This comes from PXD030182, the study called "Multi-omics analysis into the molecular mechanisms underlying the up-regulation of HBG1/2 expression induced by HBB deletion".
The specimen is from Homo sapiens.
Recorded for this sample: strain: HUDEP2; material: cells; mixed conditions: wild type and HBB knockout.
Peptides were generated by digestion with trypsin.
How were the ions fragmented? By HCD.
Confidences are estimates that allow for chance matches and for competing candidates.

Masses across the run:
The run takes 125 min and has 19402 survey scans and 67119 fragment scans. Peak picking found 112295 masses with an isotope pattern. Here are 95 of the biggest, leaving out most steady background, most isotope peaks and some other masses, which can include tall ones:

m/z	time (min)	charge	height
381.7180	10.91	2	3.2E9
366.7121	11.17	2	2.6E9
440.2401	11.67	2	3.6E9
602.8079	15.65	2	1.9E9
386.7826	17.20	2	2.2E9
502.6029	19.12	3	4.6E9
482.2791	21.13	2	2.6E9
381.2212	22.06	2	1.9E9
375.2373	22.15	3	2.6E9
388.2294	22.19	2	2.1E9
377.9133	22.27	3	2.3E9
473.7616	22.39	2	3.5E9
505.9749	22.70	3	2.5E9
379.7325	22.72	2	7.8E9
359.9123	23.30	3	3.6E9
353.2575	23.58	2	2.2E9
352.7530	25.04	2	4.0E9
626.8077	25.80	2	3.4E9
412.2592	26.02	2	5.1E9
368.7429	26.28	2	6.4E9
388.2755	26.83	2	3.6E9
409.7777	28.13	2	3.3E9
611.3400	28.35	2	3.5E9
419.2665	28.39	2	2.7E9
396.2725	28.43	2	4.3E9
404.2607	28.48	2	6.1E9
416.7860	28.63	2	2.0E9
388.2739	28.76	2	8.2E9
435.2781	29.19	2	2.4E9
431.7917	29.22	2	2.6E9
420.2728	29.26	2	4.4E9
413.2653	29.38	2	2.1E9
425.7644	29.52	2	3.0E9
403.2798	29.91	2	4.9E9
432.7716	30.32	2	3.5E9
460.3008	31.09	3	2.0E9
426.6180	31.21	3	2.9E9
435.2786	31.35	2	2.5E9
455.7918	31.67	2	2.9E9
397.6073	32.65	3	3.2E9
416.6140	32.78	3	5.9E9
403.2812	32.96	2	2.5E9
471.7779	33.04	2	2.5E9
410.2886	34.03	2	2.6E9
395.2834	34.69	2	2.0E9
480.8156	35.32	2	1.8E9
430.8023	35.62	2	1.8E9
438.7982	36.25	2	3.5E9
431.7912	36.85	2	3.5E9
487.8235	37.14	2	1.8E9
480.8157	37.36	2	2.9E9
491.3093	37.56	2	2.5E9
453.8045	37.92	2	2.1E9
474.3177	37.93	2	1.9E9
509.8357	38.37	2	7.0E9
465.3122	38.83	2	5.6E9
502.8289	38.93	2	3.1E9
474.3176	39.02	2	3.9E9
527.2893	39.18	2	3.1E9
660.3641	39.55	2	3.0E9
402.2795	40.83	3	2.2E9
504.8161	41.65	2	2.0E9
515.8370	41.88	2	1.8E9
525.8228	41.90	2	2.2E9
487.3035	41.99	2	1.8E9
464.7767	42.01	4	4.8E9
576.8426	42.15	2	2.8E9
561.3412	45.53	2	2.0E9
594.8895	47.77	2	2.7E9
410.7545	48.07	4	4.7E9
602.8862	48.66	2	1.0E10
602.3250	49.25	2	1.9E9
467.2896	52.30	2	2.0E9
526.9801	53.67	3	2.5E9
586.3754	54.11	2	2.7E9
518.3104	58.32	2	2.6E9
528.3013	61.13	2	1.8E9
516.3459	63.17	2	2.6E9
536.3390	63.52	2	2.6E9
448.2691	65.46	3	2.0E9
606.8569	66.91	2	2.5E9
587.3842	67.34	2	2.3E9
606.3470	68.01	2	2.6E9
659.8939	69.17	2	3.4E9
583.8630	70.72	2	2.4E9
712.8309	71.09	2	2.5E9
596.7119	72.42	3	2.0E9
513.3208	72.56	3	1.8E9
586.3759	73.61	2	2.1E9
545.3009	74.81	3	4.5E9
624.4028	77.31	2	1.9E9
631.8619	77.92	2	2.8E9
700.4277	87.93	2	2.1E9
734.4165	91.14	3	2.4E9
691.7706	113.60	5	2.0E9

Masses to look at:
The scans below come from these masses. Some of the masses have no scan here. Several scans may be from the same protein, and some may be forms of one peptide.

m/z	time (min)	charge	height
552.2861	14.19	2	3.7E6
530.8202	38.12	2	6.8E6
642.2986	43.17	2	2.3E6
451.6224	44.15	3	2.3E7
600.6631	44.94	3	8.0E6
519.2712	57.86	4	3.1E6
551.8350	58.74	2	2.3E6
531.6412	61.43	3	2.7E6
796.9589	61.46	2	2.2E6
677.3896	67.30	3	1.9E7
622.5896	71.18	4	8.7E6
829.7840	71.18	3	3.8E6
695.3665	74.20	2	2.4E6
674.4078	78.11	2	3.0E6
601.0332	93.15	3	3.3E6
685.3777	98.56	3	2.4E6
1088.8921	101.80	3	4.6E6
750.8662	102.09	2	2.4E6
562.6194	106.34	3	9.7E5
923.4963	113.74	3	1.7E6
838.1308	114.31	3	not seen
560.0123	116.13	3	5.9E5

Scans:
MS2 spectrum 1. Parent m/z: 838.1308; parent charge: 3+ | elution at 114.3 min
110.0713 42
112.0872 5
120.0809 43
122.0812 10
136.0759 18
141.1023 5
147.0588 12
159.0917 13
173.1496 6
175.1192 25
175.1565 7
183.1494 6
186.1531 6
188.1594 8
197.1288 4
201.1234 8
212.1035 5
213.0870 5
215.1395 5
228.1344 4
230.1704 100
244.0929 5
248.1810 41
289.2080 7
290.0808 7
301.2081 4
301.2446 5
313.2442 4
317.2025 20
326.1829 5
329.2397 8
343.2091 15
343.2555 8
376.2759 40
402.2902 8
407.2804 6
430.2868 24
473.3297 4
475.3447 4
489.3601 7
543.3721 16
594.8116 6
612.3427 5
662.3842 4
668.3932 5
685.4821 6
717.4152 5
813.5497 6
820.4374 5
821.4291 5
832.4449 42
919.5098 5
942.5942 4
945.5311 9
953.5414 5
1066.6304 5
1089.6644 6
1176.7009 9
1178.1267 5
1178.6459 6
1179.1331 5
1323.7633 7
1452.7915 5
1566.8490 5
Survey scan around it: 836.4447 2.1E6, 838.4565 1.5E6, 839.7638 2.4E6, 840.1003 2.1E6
Marked peaks: 175.1192 = y1 +R | 343.2091 = y3 +PA | 813.5497 = y5 +LK[+229.1629] | 407.2804 = y5²⁺ | 942.5942 = y6 +E | 1089.6644 = y7 +F | 1176.7009 = y8 +S | 1323.7633 = y9 +F | 662.3842 = y9²⁺ | 1452.7915 = y10 +E | 1566.8490 = y11 +N | 317.2025 = b1 +[+229.1629]-S | 430.2868 = b2 +I | 543.3721 = b3 +L | 717.4152 = b4 +C[+71.0371] | 832.4449 = b5 +D | 945.5311 = b6 +I | 326.1829 = y3-NH3 | 289.2080 = a1 | 402.2902 = a2 | 112.0872 = imm. R-NH3 | 120.0809 = imm. F | 230.1704 = tag ion
Top candidate: [+229.1629]-SILC[+71.0371]DINEFSFELK[+229.1629]PAR selected as M+1
Confidence in the match: 90%
From: Intermembrane lipid transfer protein VPS13B (VPS13B, Q7Z7G8)

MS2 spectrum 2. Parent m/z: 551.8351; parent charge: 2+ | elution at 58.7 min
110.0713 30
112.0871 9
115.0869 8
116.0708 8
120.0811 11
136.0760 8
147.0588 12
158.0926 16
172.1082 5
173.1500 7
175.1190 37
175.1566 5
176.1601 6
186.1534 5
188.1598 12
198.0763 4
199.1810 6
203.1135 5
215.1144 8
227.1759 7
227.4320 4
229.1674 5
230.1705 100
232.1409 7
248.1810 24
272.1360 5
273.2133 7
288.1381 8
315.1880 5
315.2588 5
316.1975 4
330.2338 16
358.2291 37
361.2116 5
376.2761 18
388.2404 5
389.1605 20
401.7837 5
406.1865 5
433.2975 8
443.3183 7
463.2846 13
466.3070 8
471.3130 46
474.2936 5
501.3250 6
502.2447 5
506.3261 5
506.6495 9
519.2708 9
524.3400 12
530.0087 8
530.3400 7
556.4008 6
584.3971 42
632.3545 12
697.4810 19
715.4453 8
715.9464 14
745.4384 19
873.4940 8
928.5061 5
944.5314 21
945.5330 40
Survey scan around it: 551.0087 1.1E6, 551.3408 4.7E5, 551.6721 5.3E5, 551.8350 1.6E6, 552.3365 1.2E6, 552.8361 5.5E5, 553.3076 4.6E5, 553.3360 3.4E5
Marked peaks: 175.1190 = y1 +R | 232.1409 = y2 +G | 406.1865 = y3 +C[+71.0371] | 519.2708 = y4 +I | 632.3545 = y5 +I | 745.4384 = y6 +I | 358.2291 = b1 +[+229.1629]-Q | 471.3130 = b2 +I | 584.3971 = b3 +I | 697.4810 = b4 +I | 158.0926 = y1-NH3 | 215.1144 = y2-NH3 | 389.1605 = y3-NH3 | 502.2447 = y4-NH3 | 330.2338 = a1 | 443.3183 = a2 | 556.4008 = a3 | 112.0871 = imm. R-NH3 | 230.1705 = tag ion
Top candidate: [+229.1629]-QIIIC[+71.0371]GR
Confidence in the match: 90%
From: Intermembrane lipid transfer protein VPS13B (VPS13B, Q7Z7G8)

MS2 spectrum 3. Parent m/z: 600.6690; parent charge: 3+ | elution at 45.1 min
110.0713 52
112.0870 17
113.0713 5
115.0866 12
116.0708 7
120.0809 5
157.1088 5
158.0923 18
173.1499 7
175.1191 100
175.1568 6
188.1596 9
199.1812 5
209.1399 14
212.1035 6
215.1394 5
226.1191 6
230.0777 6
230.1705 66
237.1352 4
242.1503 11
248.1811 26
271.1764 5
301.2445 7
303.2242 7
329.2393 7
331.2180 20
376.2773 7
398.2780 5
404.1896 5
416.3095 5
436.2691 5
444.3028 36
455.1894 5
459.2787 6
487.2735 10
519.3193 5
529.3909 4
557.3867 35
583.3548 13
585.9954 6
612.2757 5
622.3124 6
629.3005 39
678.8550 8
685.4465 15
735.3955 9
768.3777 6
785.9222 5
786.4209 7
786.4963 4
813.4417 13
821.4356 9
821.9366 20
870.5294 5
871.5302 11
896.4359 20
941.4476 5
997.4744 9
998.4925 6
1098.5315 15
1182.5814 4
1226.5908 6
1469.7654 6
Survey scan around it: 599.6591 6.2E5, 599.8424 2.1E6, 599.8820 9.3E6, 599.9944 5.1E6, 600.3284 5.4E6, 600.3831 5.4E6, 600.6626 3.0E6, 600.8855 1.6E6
Marked peaks: 175.1191 = y1 +R | 404.1896 = y4 +GGD | 629.3005 = y6 +PQ | 622.3124 = y12²⁺ | 678.8550 = y13²⁺ +L | 735.3955 = y14²⁺ +L | 331.2180 = b1 +(+229.16)-T | 444.3028 = b2 +L | 557.3867 = b3 +L | 685.4465 = b4 +Q | 786.4963 = b5 +T | 813.4417 = b14²⁺ | 157.1088 = y1-H2O | 158.0923 = y1-NH3 | 612.2757 = y6-NH3 | 768.3777 = y7-NH3 | 896.4359 = y9-NH3 | 997.4744 = y10-NH3 | 1098.5315 = y11-NH3 | 1226.5908 = y12-NH3 | 303.2242 = a1 | 416.3095 = a2 | 529.3909 = a3 | 226.1191 = PQ internal | 230.0777 = GGD internal | 242.1503 = LQ internal | 455.1894 = PQGGD internal | 112.0870 = imm. R-NH3 | 230.1705 = tag ion
Top candidate: (+229.16)-TLLQTTGARPQGGDR
Confidence in the match: 99%
From: Phospholipase DDHD1 (DDHD1, Q8NEL9)

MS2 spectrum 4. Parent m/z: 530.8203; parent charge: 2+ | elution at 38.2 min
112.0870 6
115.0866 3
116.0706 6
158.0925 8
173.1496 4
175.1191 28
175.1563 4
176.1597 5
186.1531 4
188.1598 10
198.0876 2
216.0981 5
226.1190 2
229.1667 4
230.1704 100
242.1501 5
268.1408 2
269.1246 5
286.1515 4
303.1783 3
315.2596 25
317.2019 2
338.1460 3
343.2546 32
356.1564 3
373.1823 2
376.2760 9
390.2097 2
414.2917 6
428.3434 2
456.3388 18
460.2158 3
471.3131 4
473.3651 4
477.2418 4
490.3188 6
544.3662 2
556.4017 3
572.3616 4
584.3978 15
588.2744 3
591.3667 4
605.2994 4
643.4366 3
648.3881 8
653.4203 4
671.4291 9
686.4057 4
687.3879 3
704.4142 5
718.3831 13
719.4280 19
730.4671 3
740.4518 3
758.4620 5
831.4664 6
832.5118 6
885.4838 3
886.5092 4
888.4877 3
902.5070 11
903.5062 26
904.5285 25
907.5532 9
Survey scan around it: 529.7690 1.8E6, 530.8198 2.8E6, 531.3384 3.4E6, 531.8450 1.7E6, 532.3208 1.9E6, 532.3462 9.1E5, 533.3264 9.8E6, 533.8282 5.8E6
Marked peaks: 175.1191 = y1 +R | 303.1783 = y2 +Q | 390.2097 = y3 +S | 477.2418 = y4 +S | 605.2994 = y5 +Q | 718.3831 = y6 +L | 343.2546 = b1 +(+229.16)-L | 456.3388 = b2 +L | 584.3978 = b3 +Q | 671.4291 = b4 +S | 758.4620 = b5 +S | 158.0925 = y1-NH3 | 286.1515 = y2-NH3 | 373.1823 = y3-NH3 | 460.2158 = y4-NH3 | 588.2744 = y5-NH3 | 653.4203 = b4-H2O | 740.4518 = b5-H2O | 315.2596 = a1 | 428.3434 = a2 | 556.4017 = a3 | 643.4366 = a4 | 730.4671 = a5 | 112.0870 = imm. R-NH3 | 230.1704 = tag ion
Top candidate: (+229.16)-LLQSSQR
Confidence in the match: 85%
Also possible: (+229.16)-LIQSSQR, probability 10%
From: Aspartate--tRNA ligase, mitochondrial (DARS2, Q6PI48) (or a close relative)

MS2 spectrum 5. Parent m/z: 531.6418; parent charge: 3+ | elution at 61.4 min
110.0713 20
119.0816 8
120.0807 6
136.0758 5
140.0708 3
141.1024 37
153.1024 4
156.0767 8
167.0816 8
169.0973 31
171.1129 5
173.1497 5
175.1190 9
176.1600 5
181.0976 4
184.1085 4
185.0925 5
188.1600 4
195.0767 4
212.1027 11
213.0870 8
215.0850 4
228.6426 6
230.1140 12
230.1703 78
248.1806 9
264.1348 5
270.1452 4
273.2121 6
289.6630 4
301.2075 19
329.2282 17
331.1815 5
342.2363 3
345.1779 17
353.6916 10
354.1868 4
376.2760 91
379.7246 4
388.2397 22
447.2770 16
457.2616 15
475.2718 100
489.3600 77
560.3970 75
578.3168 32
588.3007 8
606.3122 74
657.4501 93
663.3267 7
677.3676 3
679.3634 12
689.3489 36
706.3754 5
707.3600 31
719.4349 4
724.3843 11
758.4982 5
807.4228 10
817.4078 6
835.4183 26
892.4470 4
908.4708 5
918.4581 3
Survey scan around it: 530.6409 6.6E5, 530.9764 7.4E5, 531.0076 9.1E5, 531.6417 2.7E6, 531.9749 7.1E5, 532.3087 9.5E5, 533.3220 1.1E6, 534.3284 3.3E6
Marked peaks: 376.2760 = y1 +K(+229.16) | 489.3600 = y2 +L | 560.3970 = y3 +A | 657.4501 = y4 +P | 329.2282 = y4²⁺ | 758.4982 = y5 +T | 301.2075 = b1 +(+229.16)-A | 388.2397 = b2 +S | 475.2718 = b3 +S | 606.3122 = b4 +M | 707.3600 = b5 +T | 835.4183 = b6 +Q | 457.2616 = b3-H2O | 588.3007 = b4-H2O | 689.3489 = b5-H2O | 817.4078 = b6-H2O | 918.4581 = b7-H2O | 273.2121 = a1 | 447.2770 = a3 | 578.3168 = a4 | 679.3634 = a5 | 807.4228 = a6 | 141.1024 = PA-CO internal | 169.0973 = PA internal | 212.1027 = TQ-H2O internal | 230.1140 = TQ internal | 270.1452 = TPA internal | 230.1703 = tag ion
Top candidate: (+229.16)-ASSMTQTPALK(+229.16)
Confidence in the match: 99%
From: Phospholipase DDHD1 (DDHD1, Q8NEL9)

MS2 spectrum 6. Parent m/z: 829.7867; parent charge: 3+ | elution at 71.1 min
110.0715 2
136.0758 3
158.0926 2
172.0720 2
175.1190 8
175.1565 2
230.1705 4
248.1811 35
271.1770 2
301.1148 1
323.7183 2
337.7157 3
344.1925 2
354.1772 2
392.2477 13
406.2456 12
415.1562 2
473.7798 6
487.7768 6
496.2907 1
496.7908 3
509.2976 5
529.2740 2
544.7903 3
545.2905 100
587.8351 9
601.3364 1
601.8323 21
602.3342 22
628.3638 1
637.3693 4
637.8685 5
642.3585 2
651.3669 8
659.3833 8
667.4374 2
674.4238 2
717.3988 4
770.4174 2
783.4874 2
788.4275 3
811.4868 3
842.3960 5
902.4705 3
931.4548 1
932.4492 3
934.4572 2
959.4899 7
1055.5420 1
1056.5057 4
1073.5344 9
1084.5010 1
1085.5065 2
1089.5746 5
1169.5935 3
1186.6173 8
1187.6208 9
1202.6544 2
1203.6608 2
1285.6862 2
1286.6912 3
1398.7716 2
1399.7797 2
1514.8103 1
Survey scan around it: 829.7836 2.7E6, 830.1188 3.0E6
Marked peaks: 175.1190 = y1 +R | 659.3833 = y7 | 788.4275 = y8 +E | 902.4705 = y9 +N | 959.4899 = y10 +G | 1073.5344 = y11 +N | 1186.6173 = y12 +L | 1285.6862 = y13 +V | 1398.7716 = y14 +L | 158.0926 = y1-NH3 | 271.1770 = y2-NH3 | 529.2740 = y6-NH3 | 642.3585 = y7-NH3 | 770.4174 = y8-H2O | 1056.5057 = y11-NH3 | 1169.5935 = y12-NH3 | 110.0715 = imm. H | 136.0758 = imm. Y | 230.1705 = tag ion | 1187.6208 = y12 iso1 | 1286.6912 = y13 iso1 | 1399.7797 = y14 iso1
Top candidate: (+229.16)-ARSQHYDLVLNGNEIGGGSIR selected as M+2
Confidence in the match: 90%
From: Aspartate--tRNA ligase, mitochondrial (DARS2, Q6PI48)

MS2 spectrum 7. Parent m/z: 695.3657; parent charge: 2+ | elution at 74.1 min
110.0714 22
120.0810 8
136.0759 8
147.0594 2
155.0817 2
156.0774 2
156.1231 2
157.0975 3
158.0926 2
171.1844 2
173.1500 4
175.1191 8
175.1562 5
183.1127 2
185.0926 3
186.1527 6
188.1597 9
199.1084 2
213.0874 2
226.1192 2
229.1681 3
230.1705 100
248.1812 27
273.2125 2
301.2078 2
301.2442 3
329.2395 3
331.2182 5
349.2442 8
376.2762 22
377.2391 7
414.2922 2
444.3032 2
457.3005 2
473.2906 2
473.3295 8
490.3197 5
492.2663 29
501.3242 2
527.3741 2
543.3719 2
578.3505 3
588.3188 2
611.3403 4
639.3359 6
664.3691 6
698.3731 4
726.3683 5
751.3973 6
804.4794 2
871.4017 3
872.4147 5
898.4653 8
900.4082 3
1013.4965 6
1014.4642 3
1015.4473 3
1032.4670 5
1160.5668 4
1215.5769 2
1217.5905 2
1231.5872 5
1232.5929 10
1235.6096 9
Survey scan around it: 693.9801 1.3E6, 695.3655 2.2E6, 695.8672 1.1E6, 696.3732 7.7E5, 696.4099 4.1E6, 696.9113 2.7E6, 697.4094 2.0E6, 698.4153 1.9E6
Marked peaks: 376.2762 = y1 +K[+229.1629] | 490.3197 = y2 +N | 664.3691 = y3 +C[+71.0371] | 751.3973 = y4 +S | 898.4653 = y5 +F | 1013.4965 = y6 +D | 377.2391 = b1 +[+229.1629]-F | 492.2663 = b2 +D | 639.3359 = b3 +F | 726.3683 = b4 +S | 900.4082 = b5 +C[+71.0371] | 1014.4642 = b6 +N | 473.2906 = y2-NH3 | 349.2442 = a1 | 611.3403 = a3 | 698.3731 = a4 | 872.4147 = a5 | 120.0810 = imm. F | 230.1705 = tag ion
Top candidate: [+229.1629]-FDFSC[+71.0371]NK[+229.1629]
Confidence in the match: 90%
From: Leucine-rich repeat and calponin homology domain-containing protein 1 (LRCH1, Q9Y2L9)

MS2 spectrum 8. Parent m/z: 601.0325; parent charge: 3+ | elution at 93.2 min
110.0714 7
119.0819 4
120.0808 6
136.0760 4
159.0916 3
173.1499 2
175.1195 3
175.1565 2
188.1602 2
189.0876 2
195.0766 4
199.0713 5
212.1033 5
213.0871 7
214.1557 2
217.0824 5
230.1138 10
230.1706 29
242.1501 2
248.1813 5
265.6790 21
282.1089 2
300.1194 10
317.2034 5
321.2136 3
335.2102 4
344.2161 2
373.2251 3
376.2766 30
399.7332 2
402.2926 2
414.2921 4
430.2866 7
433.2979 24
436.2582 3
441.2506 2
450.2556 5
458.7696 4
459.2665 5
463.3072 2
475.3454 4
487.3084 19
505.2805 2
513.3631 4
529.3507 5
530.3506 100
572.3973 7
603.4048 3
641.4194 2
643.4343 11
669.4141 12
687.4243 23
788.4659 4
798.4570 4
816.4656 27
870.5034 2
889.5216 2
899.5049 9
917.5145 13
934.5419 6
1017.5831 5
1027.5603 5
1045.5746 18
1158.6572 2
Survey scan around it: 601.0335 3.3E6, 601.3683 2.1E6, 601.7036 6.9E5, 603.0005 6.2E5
Marked peaks: 376.2766 = y1 +K(+229.16) | 433.2979 = y2 +G | 530.3506 = y3 +P | 265.6790 = y3²⁺ | 643.4343 = y4 +I | 317.2034 = b1 +(+229.16)-S | 430.2866 = b2 +L | 487.3084 = b3 +G | 687.4243 = b5 +LS | 816.4656 = b6 +E | 917.5145 = b7 +T | 1045.5746 = b8 +Q | 1158.6572 = b9 +I | 669.4141 = b5-H2O | 798.4570 = b6-H2O | 899.5049 = b7-H2O | 1027.5603 = b8-H2O | 402.2926 = a2 | 889.5216 = a7 | 1017.5831 = a8 | 189.0876 = SE-CO internal | 199.0713 = SE-H2O internal | 212.1033 = TQ-H2O internal | 214.1557 = QI-CO internal | 217.0824 = SE internal | 230.1138 = TQ internal | 242.1501 = QI internal | 230.1706 = tag ion
Top candidate: (+229.16)-SLGLSETQIIPGK(+229.16)
Confidence in the match: 99%
From: Intermembrane lipid transfer protein VPS13B (VPS13B, Q7Z7G8)

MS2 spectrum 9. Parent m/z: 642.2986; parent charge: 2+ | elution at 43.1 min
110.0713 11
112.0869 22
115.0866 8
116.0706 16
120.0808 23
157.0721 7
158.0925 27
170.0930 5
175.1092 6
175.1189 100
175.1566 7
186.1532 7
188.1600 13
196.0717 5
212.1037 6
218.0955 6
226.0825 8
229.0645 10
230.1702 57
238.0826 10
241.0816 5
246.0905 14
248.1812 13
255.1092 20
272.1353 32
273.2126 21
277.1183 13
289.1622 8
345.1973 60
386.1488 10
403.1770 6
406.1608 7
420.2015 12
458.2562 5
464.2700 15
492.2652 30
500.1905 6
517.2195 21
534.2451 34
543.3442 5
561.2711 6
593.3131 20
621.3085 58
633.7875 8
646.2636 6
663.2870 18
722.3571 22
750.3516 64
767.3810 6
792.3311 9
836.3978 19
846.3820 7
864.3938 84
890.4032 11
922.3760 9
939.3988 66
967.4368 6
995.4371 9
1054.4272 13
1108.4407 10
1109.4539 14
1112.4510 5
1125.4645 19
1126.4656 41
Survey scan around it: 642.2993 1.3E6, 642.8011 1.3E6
Marked peaks: 175.1189 = y1 +R | 289.1622 = y2 +N | 420.2015 = y3 +M | 534.2451 = y4 +N | 663.2870 = y5 +E | 792.3311 = y6 +E | 939.3988 = y7 +F | 345.1973 = b1 +(+229.16)-D | 492.2652 = b2 +F | 621.3085 = b3 +E | 750.3516 = b4 +E | 864.3938 = b5 +N | 995.4371 = b6 +M | 158.0925 = y1-NH3 | 272.1353 = y2-NH3 | 403.1770 = y3-NH3 | 517.2195 = y4-NH3 | 646.2636 = y5-NH3 | 922.3760 = y7-NH3 | 846.3820 = b5-H2O | 464.2700 = a2 | 593.3131 = a3 | 722.3571 = a4 | 836.3978 = a5 | 967.4368 = a6 | 633.7875 = precursor-NH3²⁺ | 218.0955 = NM-CO internal | 246.0905 = NM internal | 277.1183 = FE internal | 406.1608 = FEE internal | 112.0869 = imm. R-NH3 | 120.0808 = imm. F | 230.1702 = tag ion
Top candidate: (+229.16)-DFEENMNR
Confidence in the match: 99%
From: Intermembrane lipid transfer protein VPS13B (VPS13B, Q7Z7G8)

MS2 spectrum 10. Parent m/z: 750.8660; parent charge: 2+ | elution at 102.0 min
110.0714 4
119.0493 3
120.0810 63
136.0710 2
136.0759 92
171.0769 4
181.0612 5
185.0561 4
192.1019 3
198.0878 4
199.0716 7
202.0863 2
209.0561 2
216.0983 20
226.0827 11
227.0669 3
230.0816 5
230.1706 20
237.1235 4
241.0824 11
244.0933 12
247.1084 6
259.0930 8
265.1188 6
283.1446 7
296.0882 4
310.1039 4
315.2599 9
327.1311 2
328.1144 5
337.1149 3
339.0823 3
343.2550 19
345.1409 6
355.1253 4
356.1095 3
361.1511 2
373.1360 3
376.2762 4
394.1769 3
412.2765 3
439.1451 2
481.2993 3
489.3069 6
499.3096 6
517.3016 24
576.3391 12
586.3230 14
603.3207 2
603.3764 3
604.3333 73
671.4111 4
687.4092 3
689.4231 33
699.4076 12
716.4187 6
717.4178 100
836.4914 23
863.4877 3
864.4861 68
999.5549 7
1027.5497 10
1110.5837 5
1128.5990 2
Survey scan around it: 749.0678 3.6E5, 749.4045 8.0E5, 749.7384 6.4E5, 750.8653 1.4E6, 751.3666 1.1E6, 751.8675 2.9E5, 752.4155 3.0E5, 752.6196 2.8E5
Marked peaks: no ion series assigned
Top candidate: unidentified

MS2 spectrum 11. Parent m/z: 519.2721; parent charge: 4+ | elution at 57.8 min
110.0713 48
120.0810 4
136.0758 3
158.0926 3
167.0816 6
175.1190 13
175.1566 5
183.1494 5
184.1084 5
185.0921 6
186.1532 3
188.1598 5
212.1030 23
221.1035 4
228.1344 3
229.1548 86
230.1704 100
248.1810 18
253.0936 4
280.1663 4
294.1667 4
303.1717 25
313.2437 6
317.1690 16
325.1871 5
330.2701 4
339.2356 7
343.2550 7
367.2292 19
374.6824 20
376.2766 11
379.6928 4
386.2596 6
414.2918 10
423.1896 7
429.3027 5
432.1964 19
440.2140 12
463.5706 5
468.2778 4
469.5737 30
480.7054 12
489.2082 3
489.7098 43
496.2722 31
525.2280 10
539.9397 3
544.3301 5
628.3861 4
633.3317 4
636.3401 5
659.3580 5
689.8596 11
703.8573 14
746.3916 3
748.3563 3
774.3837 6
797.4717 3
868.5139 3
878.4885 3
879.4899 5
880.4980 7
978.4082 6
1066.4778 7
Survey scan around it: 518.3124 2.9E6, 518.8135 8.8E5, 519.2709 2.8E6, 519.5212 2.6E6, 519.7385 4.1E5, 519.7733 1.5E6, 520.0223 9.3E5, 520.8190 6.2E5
Marked peaks: 229.1548 = y2 +PI | 367.2292 = b1 +(+229.16)-H | 496.2722 = b2 +E | 633.3317 = b3 +H | 317.1690 = b3²⁺ | 748.3563 = b4 +D | 374.6824 = b4²⁺ | 432.1964 = b5²⁺ +D | 978.4082 = b6 +D | 489.7098 = b6²⁺ | 525.2280 = b7²⁺ +A | 703.8573 = b8²⁺ +K(+229.16) | 469.5737 = b8³⁺ | 539.9397 = b10³⁺ +PN | 423.1896 = b5-H2O²⁺ | 480.7054 = b6-H2O²⁺ | 339.2356 = a1 | 468.2778 = a2 | 184.1084 = PN-CO internal | 212.1030 = PN internal | 228.1344 = NL internal | 253.0936 = HD internal | 325.1871 = PNL internal | 429.3027 = AK(+229.16) internal | 440.2140 = PNLD internal | 544.3301 = DAK(+229.16) internal | 659.3580 = DDAK(+229.16) internal | 110.0713 = imm. H | 230.1704 = tag ion
Top candidate: (+229.16)-HEHDDDAK(+229.16)PNLDPI
Confidence in the match: 99%
From: Phospholipase DDHD1 (DDHD1, Q8NEL9)

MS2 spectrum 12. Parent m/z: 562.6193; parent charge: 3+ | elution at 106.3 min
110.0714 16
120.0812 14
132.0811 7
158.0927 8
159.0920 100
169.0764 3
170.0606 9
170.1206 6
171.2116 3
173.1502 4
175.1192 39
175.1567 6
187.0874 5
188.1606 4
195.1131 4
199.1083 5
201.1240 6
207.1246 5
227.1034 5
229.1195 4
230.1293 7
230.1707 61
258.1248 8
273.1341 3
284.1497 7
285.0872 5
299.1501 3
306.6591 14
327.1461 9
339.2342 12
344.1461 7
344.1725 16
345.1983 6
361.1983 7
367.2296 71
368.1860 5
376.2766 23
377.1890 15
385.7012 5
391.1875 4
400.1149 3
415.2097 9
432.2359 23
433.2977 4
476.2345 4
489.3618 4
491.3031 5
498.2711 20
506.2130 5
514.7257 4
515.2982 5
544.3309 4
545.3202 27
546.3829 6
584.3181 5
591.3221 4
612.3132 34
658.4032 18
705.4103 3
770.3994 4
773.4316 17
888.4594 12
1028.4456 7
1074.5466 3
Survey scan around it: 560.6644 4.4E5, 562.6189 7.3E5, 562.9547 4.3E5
Marked peaks: 175.1192 = y1 +R | 361.1983 = y2 +W | 432.2359 = y3 +A | 545.3202 = y4 +L | 658.4032 = y5 +L | 773.4316 = y6 +D | 888.4594 = y7 +D | 1074.5466 = y8 +W | 367.2296 = b1 +(+229.16)-H | 498.2711 = b2 +M | 612.3132 = b3 +N | 306.6591 = b3²⁺ | 1028.4456 = b6 +WDD | 514.7257 = b6²⁺ | 158.0927 = y1-NH3 | 344.1725 = y2-NH3 | 415.2097 = y3-NH3 | 391.1875 = b4-NH3²⁺ | 506.2130 = b6-NH3²⁺ | 339.2342 = a1 | 584.3181 = a3 | 201.1240 = DL-CO internal | 229.1195 = DL internal | 230.1293 = AW-CO internal | 258.1248 = AW internal | 344.1461 = DDL internal | 110.0714 = imm. H | 159.0920 = imm. W | 230.1707 = tag ion
Top candidate: (+229.16)-HMNWDDLLAWR
Confidence in the match: 99%
From: Ribosomal protein S6 kinase beta-2 (RPS6KB2, Q9UBS0)

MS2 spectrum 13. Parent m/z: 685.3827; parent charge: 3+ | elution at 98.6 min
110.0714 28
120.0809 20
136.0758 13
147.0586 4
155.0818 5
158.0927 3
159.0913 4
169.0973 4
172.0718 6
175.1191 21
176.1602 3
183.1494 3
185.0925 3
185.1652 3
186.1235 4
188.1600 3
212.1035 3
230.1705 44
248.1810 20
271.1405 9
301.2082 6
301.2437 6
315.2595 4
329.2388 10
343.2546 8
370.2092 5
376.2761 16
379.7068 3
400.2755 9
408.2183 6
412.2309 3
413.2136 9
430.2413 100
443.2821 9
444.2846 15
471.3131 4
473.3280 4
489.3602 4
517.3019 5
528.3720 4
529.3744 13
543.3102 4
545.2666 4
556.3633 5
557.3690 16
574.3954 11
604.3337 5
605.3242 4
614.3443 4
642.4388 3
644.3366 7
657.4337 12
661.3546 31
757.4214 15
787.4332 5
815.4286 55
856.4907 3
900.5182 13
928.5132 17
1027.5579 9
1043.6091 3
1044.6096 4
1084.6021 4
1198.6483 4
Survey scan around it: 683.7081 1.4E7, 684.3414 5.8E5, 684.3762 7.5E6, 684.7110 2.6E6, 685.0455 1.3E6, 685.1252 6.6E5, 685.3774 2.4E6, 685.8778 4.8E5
Marked peaks: 175.1191 = y1 +R | 430.2413 = y4 +PSA | 545.2666 = y5 +D | 644.3366 = y6 +V | 757.4214 = y7 +L | 856.4907 = y8 +V | 1027.5579 = y10 +GN | 343.2546 = b1 +[+229.1629]-L | 517.3019 = b2 +C[+71.0371] | 604.3337 = b3 +S | 661.3546 = b4 +G | 815.4286 = b6 +PG | 928.5132 = b7 +I | 1084.6021 = b9 +VG | 1198.6483 = b10 +N | 158.0927 = y1-NH3 | 412.2309 = y4-H2O | 413.2136 = y4-NH3 | 370.2092 = y7-H2O²⁺ | 315.2595 = a1 | 787.4332 = a6 | 900.5182 = a7 | 155.0818 = GP internal | 172.0718 = GN internal | 185.0925 = PS internal | 212.1035 = GPG internal | 271.1405 = VGN internal | 230.1705 = tag ion
Top candidate: [+229.1629]-LC[+71.0371]SGPGIVGNVLVDPSAR
Confidence in the match: 90%
From: Mannose-1-phosphate guanylyltransferase catalytic subunit beta (GMPPB, Q9Y5P6)

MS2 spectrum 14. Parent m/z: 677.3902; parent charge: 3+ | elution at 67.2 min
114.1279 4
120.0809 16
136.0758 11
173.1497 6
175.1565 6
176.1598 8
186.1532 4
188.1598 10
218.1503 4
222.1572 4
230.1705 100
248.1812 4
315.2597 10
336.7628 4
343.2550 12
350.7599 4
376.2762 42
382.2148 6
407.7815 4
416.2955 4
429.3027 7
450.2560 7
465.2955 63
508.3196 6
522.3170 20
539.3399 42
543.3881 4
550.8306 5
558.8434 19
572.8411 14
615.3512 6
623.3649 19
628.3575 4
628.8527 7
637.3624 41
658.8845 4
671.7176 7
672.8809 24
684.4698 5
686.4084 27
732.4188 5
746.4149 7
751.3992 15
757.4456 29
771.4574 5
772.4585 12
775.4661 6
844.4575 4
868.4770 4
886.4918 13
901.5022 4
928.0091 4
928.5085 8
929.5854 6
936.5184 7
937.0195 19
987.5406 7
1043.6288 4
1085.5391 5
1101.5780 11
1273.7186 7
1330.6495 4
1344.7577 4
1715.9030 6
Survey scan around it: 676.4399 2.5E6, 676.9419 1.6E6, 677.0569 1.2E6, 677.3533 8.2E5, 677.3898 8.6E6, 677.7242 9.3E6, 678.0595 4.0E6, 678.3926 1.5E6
Marked peaks: 376.2762 = y1 +K(+229.16) | 539.3399 = y2 +Y | 686.4084 = y3 +F | 757.4456 = y4 +A | 886.4918 = y5 +E | 987.5406 = y6 +T | 1101.5780 = y7 +N | 1330.6495 = y9 +ND | 844.4575 = y10²⁺ +K(+229.16) | 343.2550 = b1 +(+229.16)-L | 350.7599 = b2²⁺ +K(+229.16) | 407.7815 = b3²⁺ +N | 929.5854 = b4 +D | 465.2955 = b4²⁺ | 1043.6288 = b5 +N | 522.3170 = b5²⁺ | 572.8411 = b6²⁺ +T | 1273.7186 = b7 +E | 637.3624 = b7²⁺ | 1344.7577 = b8 +A | 672.8809 = b8²⁺ | 746.4149 = b9²⁺ +F | 868.4770 = y5-H2O | 628.3575 = b7-H2O²⁺ | 628.8527 = b7-NH3²⁺ | 315.2597 = a1 | 671.7176 = precursor-NH3³⁺ | 120.0809 = imm. F | 136.0758 = imm. Y | 230.1705 = tag ion
Top candidate: (+229.16)-LK(+229.16)NDNTEAFYK(+229.16)
Confidence in the match: 99%
From: DnaJ homolog subfamily C member 3 (DNAJC3, Q13217)

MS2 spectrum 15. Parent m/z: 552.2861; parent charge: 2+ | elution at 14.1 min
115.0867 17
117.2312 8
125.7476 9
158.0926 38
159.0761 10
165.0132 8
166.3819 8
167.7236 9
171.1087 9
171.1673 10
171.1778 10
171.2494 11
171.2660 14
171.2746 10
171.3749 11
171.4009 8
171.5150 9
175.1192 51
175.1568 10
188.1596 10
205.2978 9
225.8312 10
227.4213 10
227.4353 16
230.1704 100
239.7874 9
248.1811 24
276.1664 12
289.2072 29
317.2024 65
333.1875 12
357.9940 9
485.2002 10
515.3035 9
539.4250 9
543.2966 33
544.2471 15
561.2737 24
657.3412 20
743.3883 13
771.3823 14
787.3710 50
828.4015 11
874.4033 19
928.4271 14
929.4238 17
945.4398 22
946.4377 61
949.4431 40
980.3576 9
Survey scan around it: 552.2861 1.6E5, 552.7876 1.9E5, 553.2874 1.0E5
Marked peaks: 175.1192 = y1 +R | 276.1664 = y2 +T | 333.1875 = y3 +G | 561.2737 = y5 +NN | 787.3710 = y7 +PE | 317.2024 = b1 +(+229.16)-S | 543.2966 = b3 +PE | 657.3412 = b4 +N | 771.3823 = b5 +N | 828.4015 = b6 +G | 158.0926 = y1-NH3 | 544.2471 = y5-NH3 | 289.2072 = a1 | 515.3035 = a3 | 743.3883 = a5 | 230.1704 = tag ion
Top candidate: (+229.16)-SPENNGTR
Confidence in the match: 90%
From: Intermembrane lipid transfer protein VPS13B (VPS13B, Q7Z7G8)

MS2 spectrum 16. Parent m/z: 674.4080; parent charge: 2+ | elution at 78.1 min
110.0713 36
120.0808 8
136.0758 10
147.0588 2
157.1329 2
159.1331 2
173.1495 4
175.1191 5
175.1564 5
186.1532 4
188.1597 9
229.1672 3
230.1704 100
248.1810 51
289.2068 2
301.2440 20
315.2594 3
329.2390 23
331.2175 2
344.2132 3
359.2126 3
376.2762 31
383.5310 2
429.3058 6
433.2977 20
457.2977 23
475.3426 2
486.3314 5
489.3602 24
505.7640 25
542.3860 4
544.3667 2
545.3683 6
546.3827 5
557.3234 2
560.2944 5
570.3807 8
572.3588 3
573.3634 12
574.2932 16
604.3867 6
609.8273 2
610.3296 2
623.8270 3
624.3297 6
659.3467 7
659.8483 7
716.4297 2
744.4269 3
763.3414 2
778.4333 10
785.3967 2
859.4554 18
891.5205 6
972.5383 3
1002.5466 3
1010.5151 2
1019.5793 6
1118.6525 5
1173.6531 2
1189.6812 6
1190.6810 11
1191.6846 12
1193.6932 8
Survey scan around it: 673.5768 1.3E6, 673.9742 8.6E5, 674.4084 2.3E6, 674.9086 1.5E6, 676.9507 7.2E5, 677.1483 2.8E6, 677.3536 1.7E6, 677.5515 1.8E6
Marked peaks: 376.2762 = y1 +K[+229.1629] | 489.3602 = y2 +L | 604.3867 = y3 +D | 778.4333 = y4 +C[+71.0371] | 891.5205 = y5 +L | 1019.5793 = y6 +Q | 329.2390 = b1 +[+229.1629]-V | 457.2977 = b2 +Q | 570.3807 = b3 +L | 744.4269 = b4 +C[+71.0371] | 859.4554 = b5 +D | 972.5383 = b6 +L | 1002.5466 = y6-NH3 | 301.2440 = a1 | 429.3058 = a2 | 542.3860 = a3 | 716.4297 = a4 | 230.1704 = tag ion
Top candidate: [+229.1629]-VQLC[+71.0371]DLK[+229.1629]
Confidence in the match: 90%
From: DNA excision repair protein ERCC-8 (ERCC8, Q13216)

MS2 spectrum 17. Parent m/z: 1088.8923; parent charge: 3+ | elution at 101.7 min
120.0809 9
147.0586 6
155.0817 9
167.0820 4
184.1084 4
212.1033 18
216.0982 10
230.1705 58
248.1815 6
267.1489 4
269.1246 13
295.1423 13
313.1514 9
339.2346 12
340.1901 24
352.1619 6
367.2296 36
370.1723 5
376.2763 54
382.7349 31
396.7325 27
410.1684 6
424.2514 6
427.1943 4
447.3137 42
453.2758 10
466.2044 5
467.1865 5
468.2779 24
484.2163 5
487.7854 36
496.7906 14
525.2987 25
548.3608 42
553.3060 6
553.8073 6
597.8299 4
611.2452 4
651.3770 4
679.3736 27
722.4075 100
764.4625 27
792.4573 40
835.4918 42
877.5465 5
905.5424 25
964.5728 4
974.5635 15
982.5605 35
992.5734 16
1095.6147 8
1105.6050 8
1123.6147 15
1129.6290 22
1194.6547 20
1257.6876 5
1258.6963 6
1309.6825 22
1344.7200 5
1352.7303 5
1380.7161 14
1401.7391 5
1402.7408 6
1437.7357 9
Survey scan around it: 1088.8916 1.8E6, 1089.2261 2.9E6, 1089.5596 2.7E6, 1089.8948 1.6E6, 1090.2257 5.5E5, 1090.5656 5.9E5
Marked peaks: no ion series assigned
Top candidate: not identified

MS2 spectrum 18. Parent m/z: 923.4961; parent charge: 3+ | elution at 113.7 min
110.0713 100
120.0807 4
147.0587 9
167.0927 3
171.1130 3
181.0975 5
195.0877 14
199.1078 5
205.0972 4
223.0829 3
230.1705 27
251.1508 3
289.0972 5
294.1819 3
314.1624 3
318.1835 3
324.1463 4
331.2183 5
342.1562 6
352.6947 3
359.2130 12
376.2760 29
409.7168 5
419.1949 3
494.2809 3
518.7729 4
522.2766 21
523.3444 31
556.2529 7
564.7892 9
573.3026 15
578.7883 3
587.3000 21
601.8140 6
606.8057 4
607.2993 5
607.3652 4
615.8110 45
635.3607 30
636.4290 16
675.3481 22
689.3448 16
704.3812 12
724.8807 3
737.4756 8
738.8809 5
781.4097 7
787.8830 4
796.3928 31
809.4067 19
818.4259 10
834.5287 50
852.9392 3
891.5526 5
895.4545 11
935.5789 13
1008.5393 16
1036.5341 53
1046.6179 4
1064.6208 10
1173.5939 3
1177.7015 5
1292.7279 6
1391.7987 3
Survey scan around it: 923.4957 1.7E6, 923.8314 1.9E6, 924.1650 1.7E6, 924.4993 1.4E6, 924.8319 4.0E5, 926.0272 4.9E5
Marked peaks: 376.2760 = y1 +K[+229.1629] | 523.3444 = y2 +F | 636.4290 = y3 +L | 737.4756 = y4 +T | 834.5287 = y5 +P | 935.5789 = y6 +T | 1064.6208 = y7 +E | 1177.7015 = y8 +I | 1292.7279 = y9 +D | 1391.7987 = y10 +V | 359.2130 = b1 +[+229.1629]-E | 522.2766 = b2 +Y | 635.3607 = b3 +L | 809.4067 = b4 +C[+71.0371] | 1036.5341 = b6 +NL | 1173.5939 = b7 +H | 587.3000 = b7²⁺ | 615.8110 = b8²⁺ +G | 689.3448 = b9²⁺ +F | 738.8809 = b10²⁺ +V | 796.3928 = b11²⁺ +D | 852.9392 = b12²⁺ +I | 1046.6179 = y7-H2O | 578.7883 = b7-NH3²⁺ | 606.8057 = b8-H2O²⁺ | 607.2993 = b8-NH3²⁺ | 787.8830 = b11-NH3²⁺ | 331.2183 = a1 | 494.2809 = a2 | 607.3652 = a3 | 781.4097 = a4 | 1008.5393 = a6 | 167.0927 = HG-CO internal | 171.1130 = TP-CO internal | 181.0975 = TP-H2O internal | 195.0877 = HG internal | 199.1078 = TP internal | 205.0972 = GF internal | 251.1508 = LH internal | 289.0972 = C[+71.0371]N internal | 342.1562 = HGF internal | 419.1949 = GFVD internal | 110.0713 = imm. H | 120.0807 = imm. F | 230.1705 = tag ion
Top candidate: [+229.1629]-EYLC[+71.0371]NLHGFVDIETPTLFK[+229.1629]
Confidence in the match: 90%
From: Aspartate--tRNA ligase, mitochondrial (DARS2, Q6PI48)

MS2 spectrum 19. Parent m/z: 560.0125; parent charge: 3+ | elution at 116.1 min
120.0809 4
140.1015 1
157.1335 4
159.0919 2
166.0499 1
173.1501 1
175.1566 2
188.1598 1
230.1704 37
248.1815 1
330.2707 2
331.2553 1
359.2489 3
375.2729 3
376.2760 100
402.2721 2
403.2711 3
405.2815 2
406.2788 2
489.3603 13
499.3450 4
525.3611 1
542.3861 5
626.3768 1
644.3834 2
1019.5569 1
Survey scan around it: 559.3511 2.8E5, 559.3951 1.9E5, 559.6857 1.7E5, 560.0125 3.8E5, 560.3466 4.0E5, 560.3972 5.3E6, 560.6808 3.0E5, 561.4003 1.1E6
Marked peaks: 376.2760 = y1 +K(+229.16) | 489.3603 = y2 +L | 644.3834 = b4 | 1019.5569 = b7 +IFD | 359.2489 = y1-NH3 | 626.3768 = b4-H2O | 120.0809 = imm. F | 230.1704 = tag ion
Top candidate: (+229.16)-VEVSIFDAVLK(+229.16)
Confidence in the match: 90%
From: Intermembrane lipid transfer protein VPS13B (VPS13B, Q7Z7G8)

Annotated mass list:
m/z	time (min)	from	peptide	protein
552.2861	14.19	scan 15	(+229.16)-SPENNGTR	VPS13B
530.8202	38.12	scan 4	(+229.16)-LLQSSQR	DARS2 (or a close relative)
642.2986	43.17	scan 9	(+229.16)-DFEENMNR	VPS13B
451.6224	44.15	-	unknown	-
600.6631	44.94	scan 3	(+229.16)-TLLQTTGARPQGGDR	DDHD1
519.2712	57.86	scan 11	(+229.16)-HEHDDDAK(+229.16)PNLDPI	DDHD1
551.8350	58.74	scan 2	[+229.1629]-QIIIC[+71.0371]GR	VPS13B
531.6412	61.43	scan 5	(+229.16)-ASSMTQTPALK(+229.16)	DDHD1
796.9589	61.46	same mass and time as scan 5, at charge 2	(+229.16)-ASSMTQTPALK(+229.16)	DDHD1
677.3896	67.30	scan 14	(+229.16)-LK(+229.16)NDNTEAFYK(+229.16)	DNAJC3
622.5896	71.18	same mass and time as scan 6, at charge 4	(+229.16)-ARSQHYDLVLNGNEIGGGSIR selected as M+2	DARS2
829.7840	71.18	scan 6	(+229.16)-ARSQHYDLVLNGNEIGGGSIR selected as M+2	DARS2
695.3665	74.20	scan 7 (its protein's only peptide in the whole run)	[+229.1629]-FDFSC[+71.0371]NK[+229.1629]	LRCH1 (rests on one peptide)
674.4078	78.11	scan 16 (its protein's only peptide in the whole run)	[+229.1629]-VQLC[+71.0371]DLK[+229.1629]	ERCC8 (rests on one peptide)
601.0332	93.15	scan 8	(+229.16)-SLGLSETQIIPGK(+229.16)	VPS13B
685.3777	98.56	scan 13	[+229.1629]-LC[+71.0371]SGPGIVGNVLVDPSAR	GMPPB
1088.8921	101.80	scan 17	unknown	-
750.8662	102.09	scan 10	unknown	-
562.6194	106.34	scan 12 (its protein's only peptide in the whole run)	(+229.16)-HMNWDDLLAWR	RPS6KB2 (rests on one peptide)
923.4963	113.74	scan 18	[+229.1629]-EYLC[+71.0371]NLHGFVDIETPTLFK[+229.1629]	DARS2
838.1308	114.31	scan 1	[+229.1629]-SILC[+71.0371]DINEFSFELK[+229.1629]PAR selected as M+1	VPS13B
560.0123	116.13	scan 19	(+229.16)-VEVSIFDAVLK(+229.16)	VPS13B

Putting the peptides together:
- Scans 1, 2, 8, 9, 15 and 19: 6 peptides of Intermembrane lipid transfer protein VPS13B (VPS13B, Q7Z7G8). These scans cover residues 465-472, 503-510, 1975-1985, 2724-2730, 2865-2877 and 3514-3530 of its 4022 residues.
- Scans 3, 5 and 11: 3 peptides of Phospholipase DDHD1 (DDHD1, Q8NEL9). These scans cover residues 196-210, 602-612 and 887-900 of its 900 residues.
- Scans 4, 6 and 18: 3 peptides of Aspartate--tRNA ligase, mitochondrial (DARS2, Q6PI48). These scans cover residues 33-39, 199-217 and 522-542 of its 645 residues. 1 of the peptides could also come from a close relative.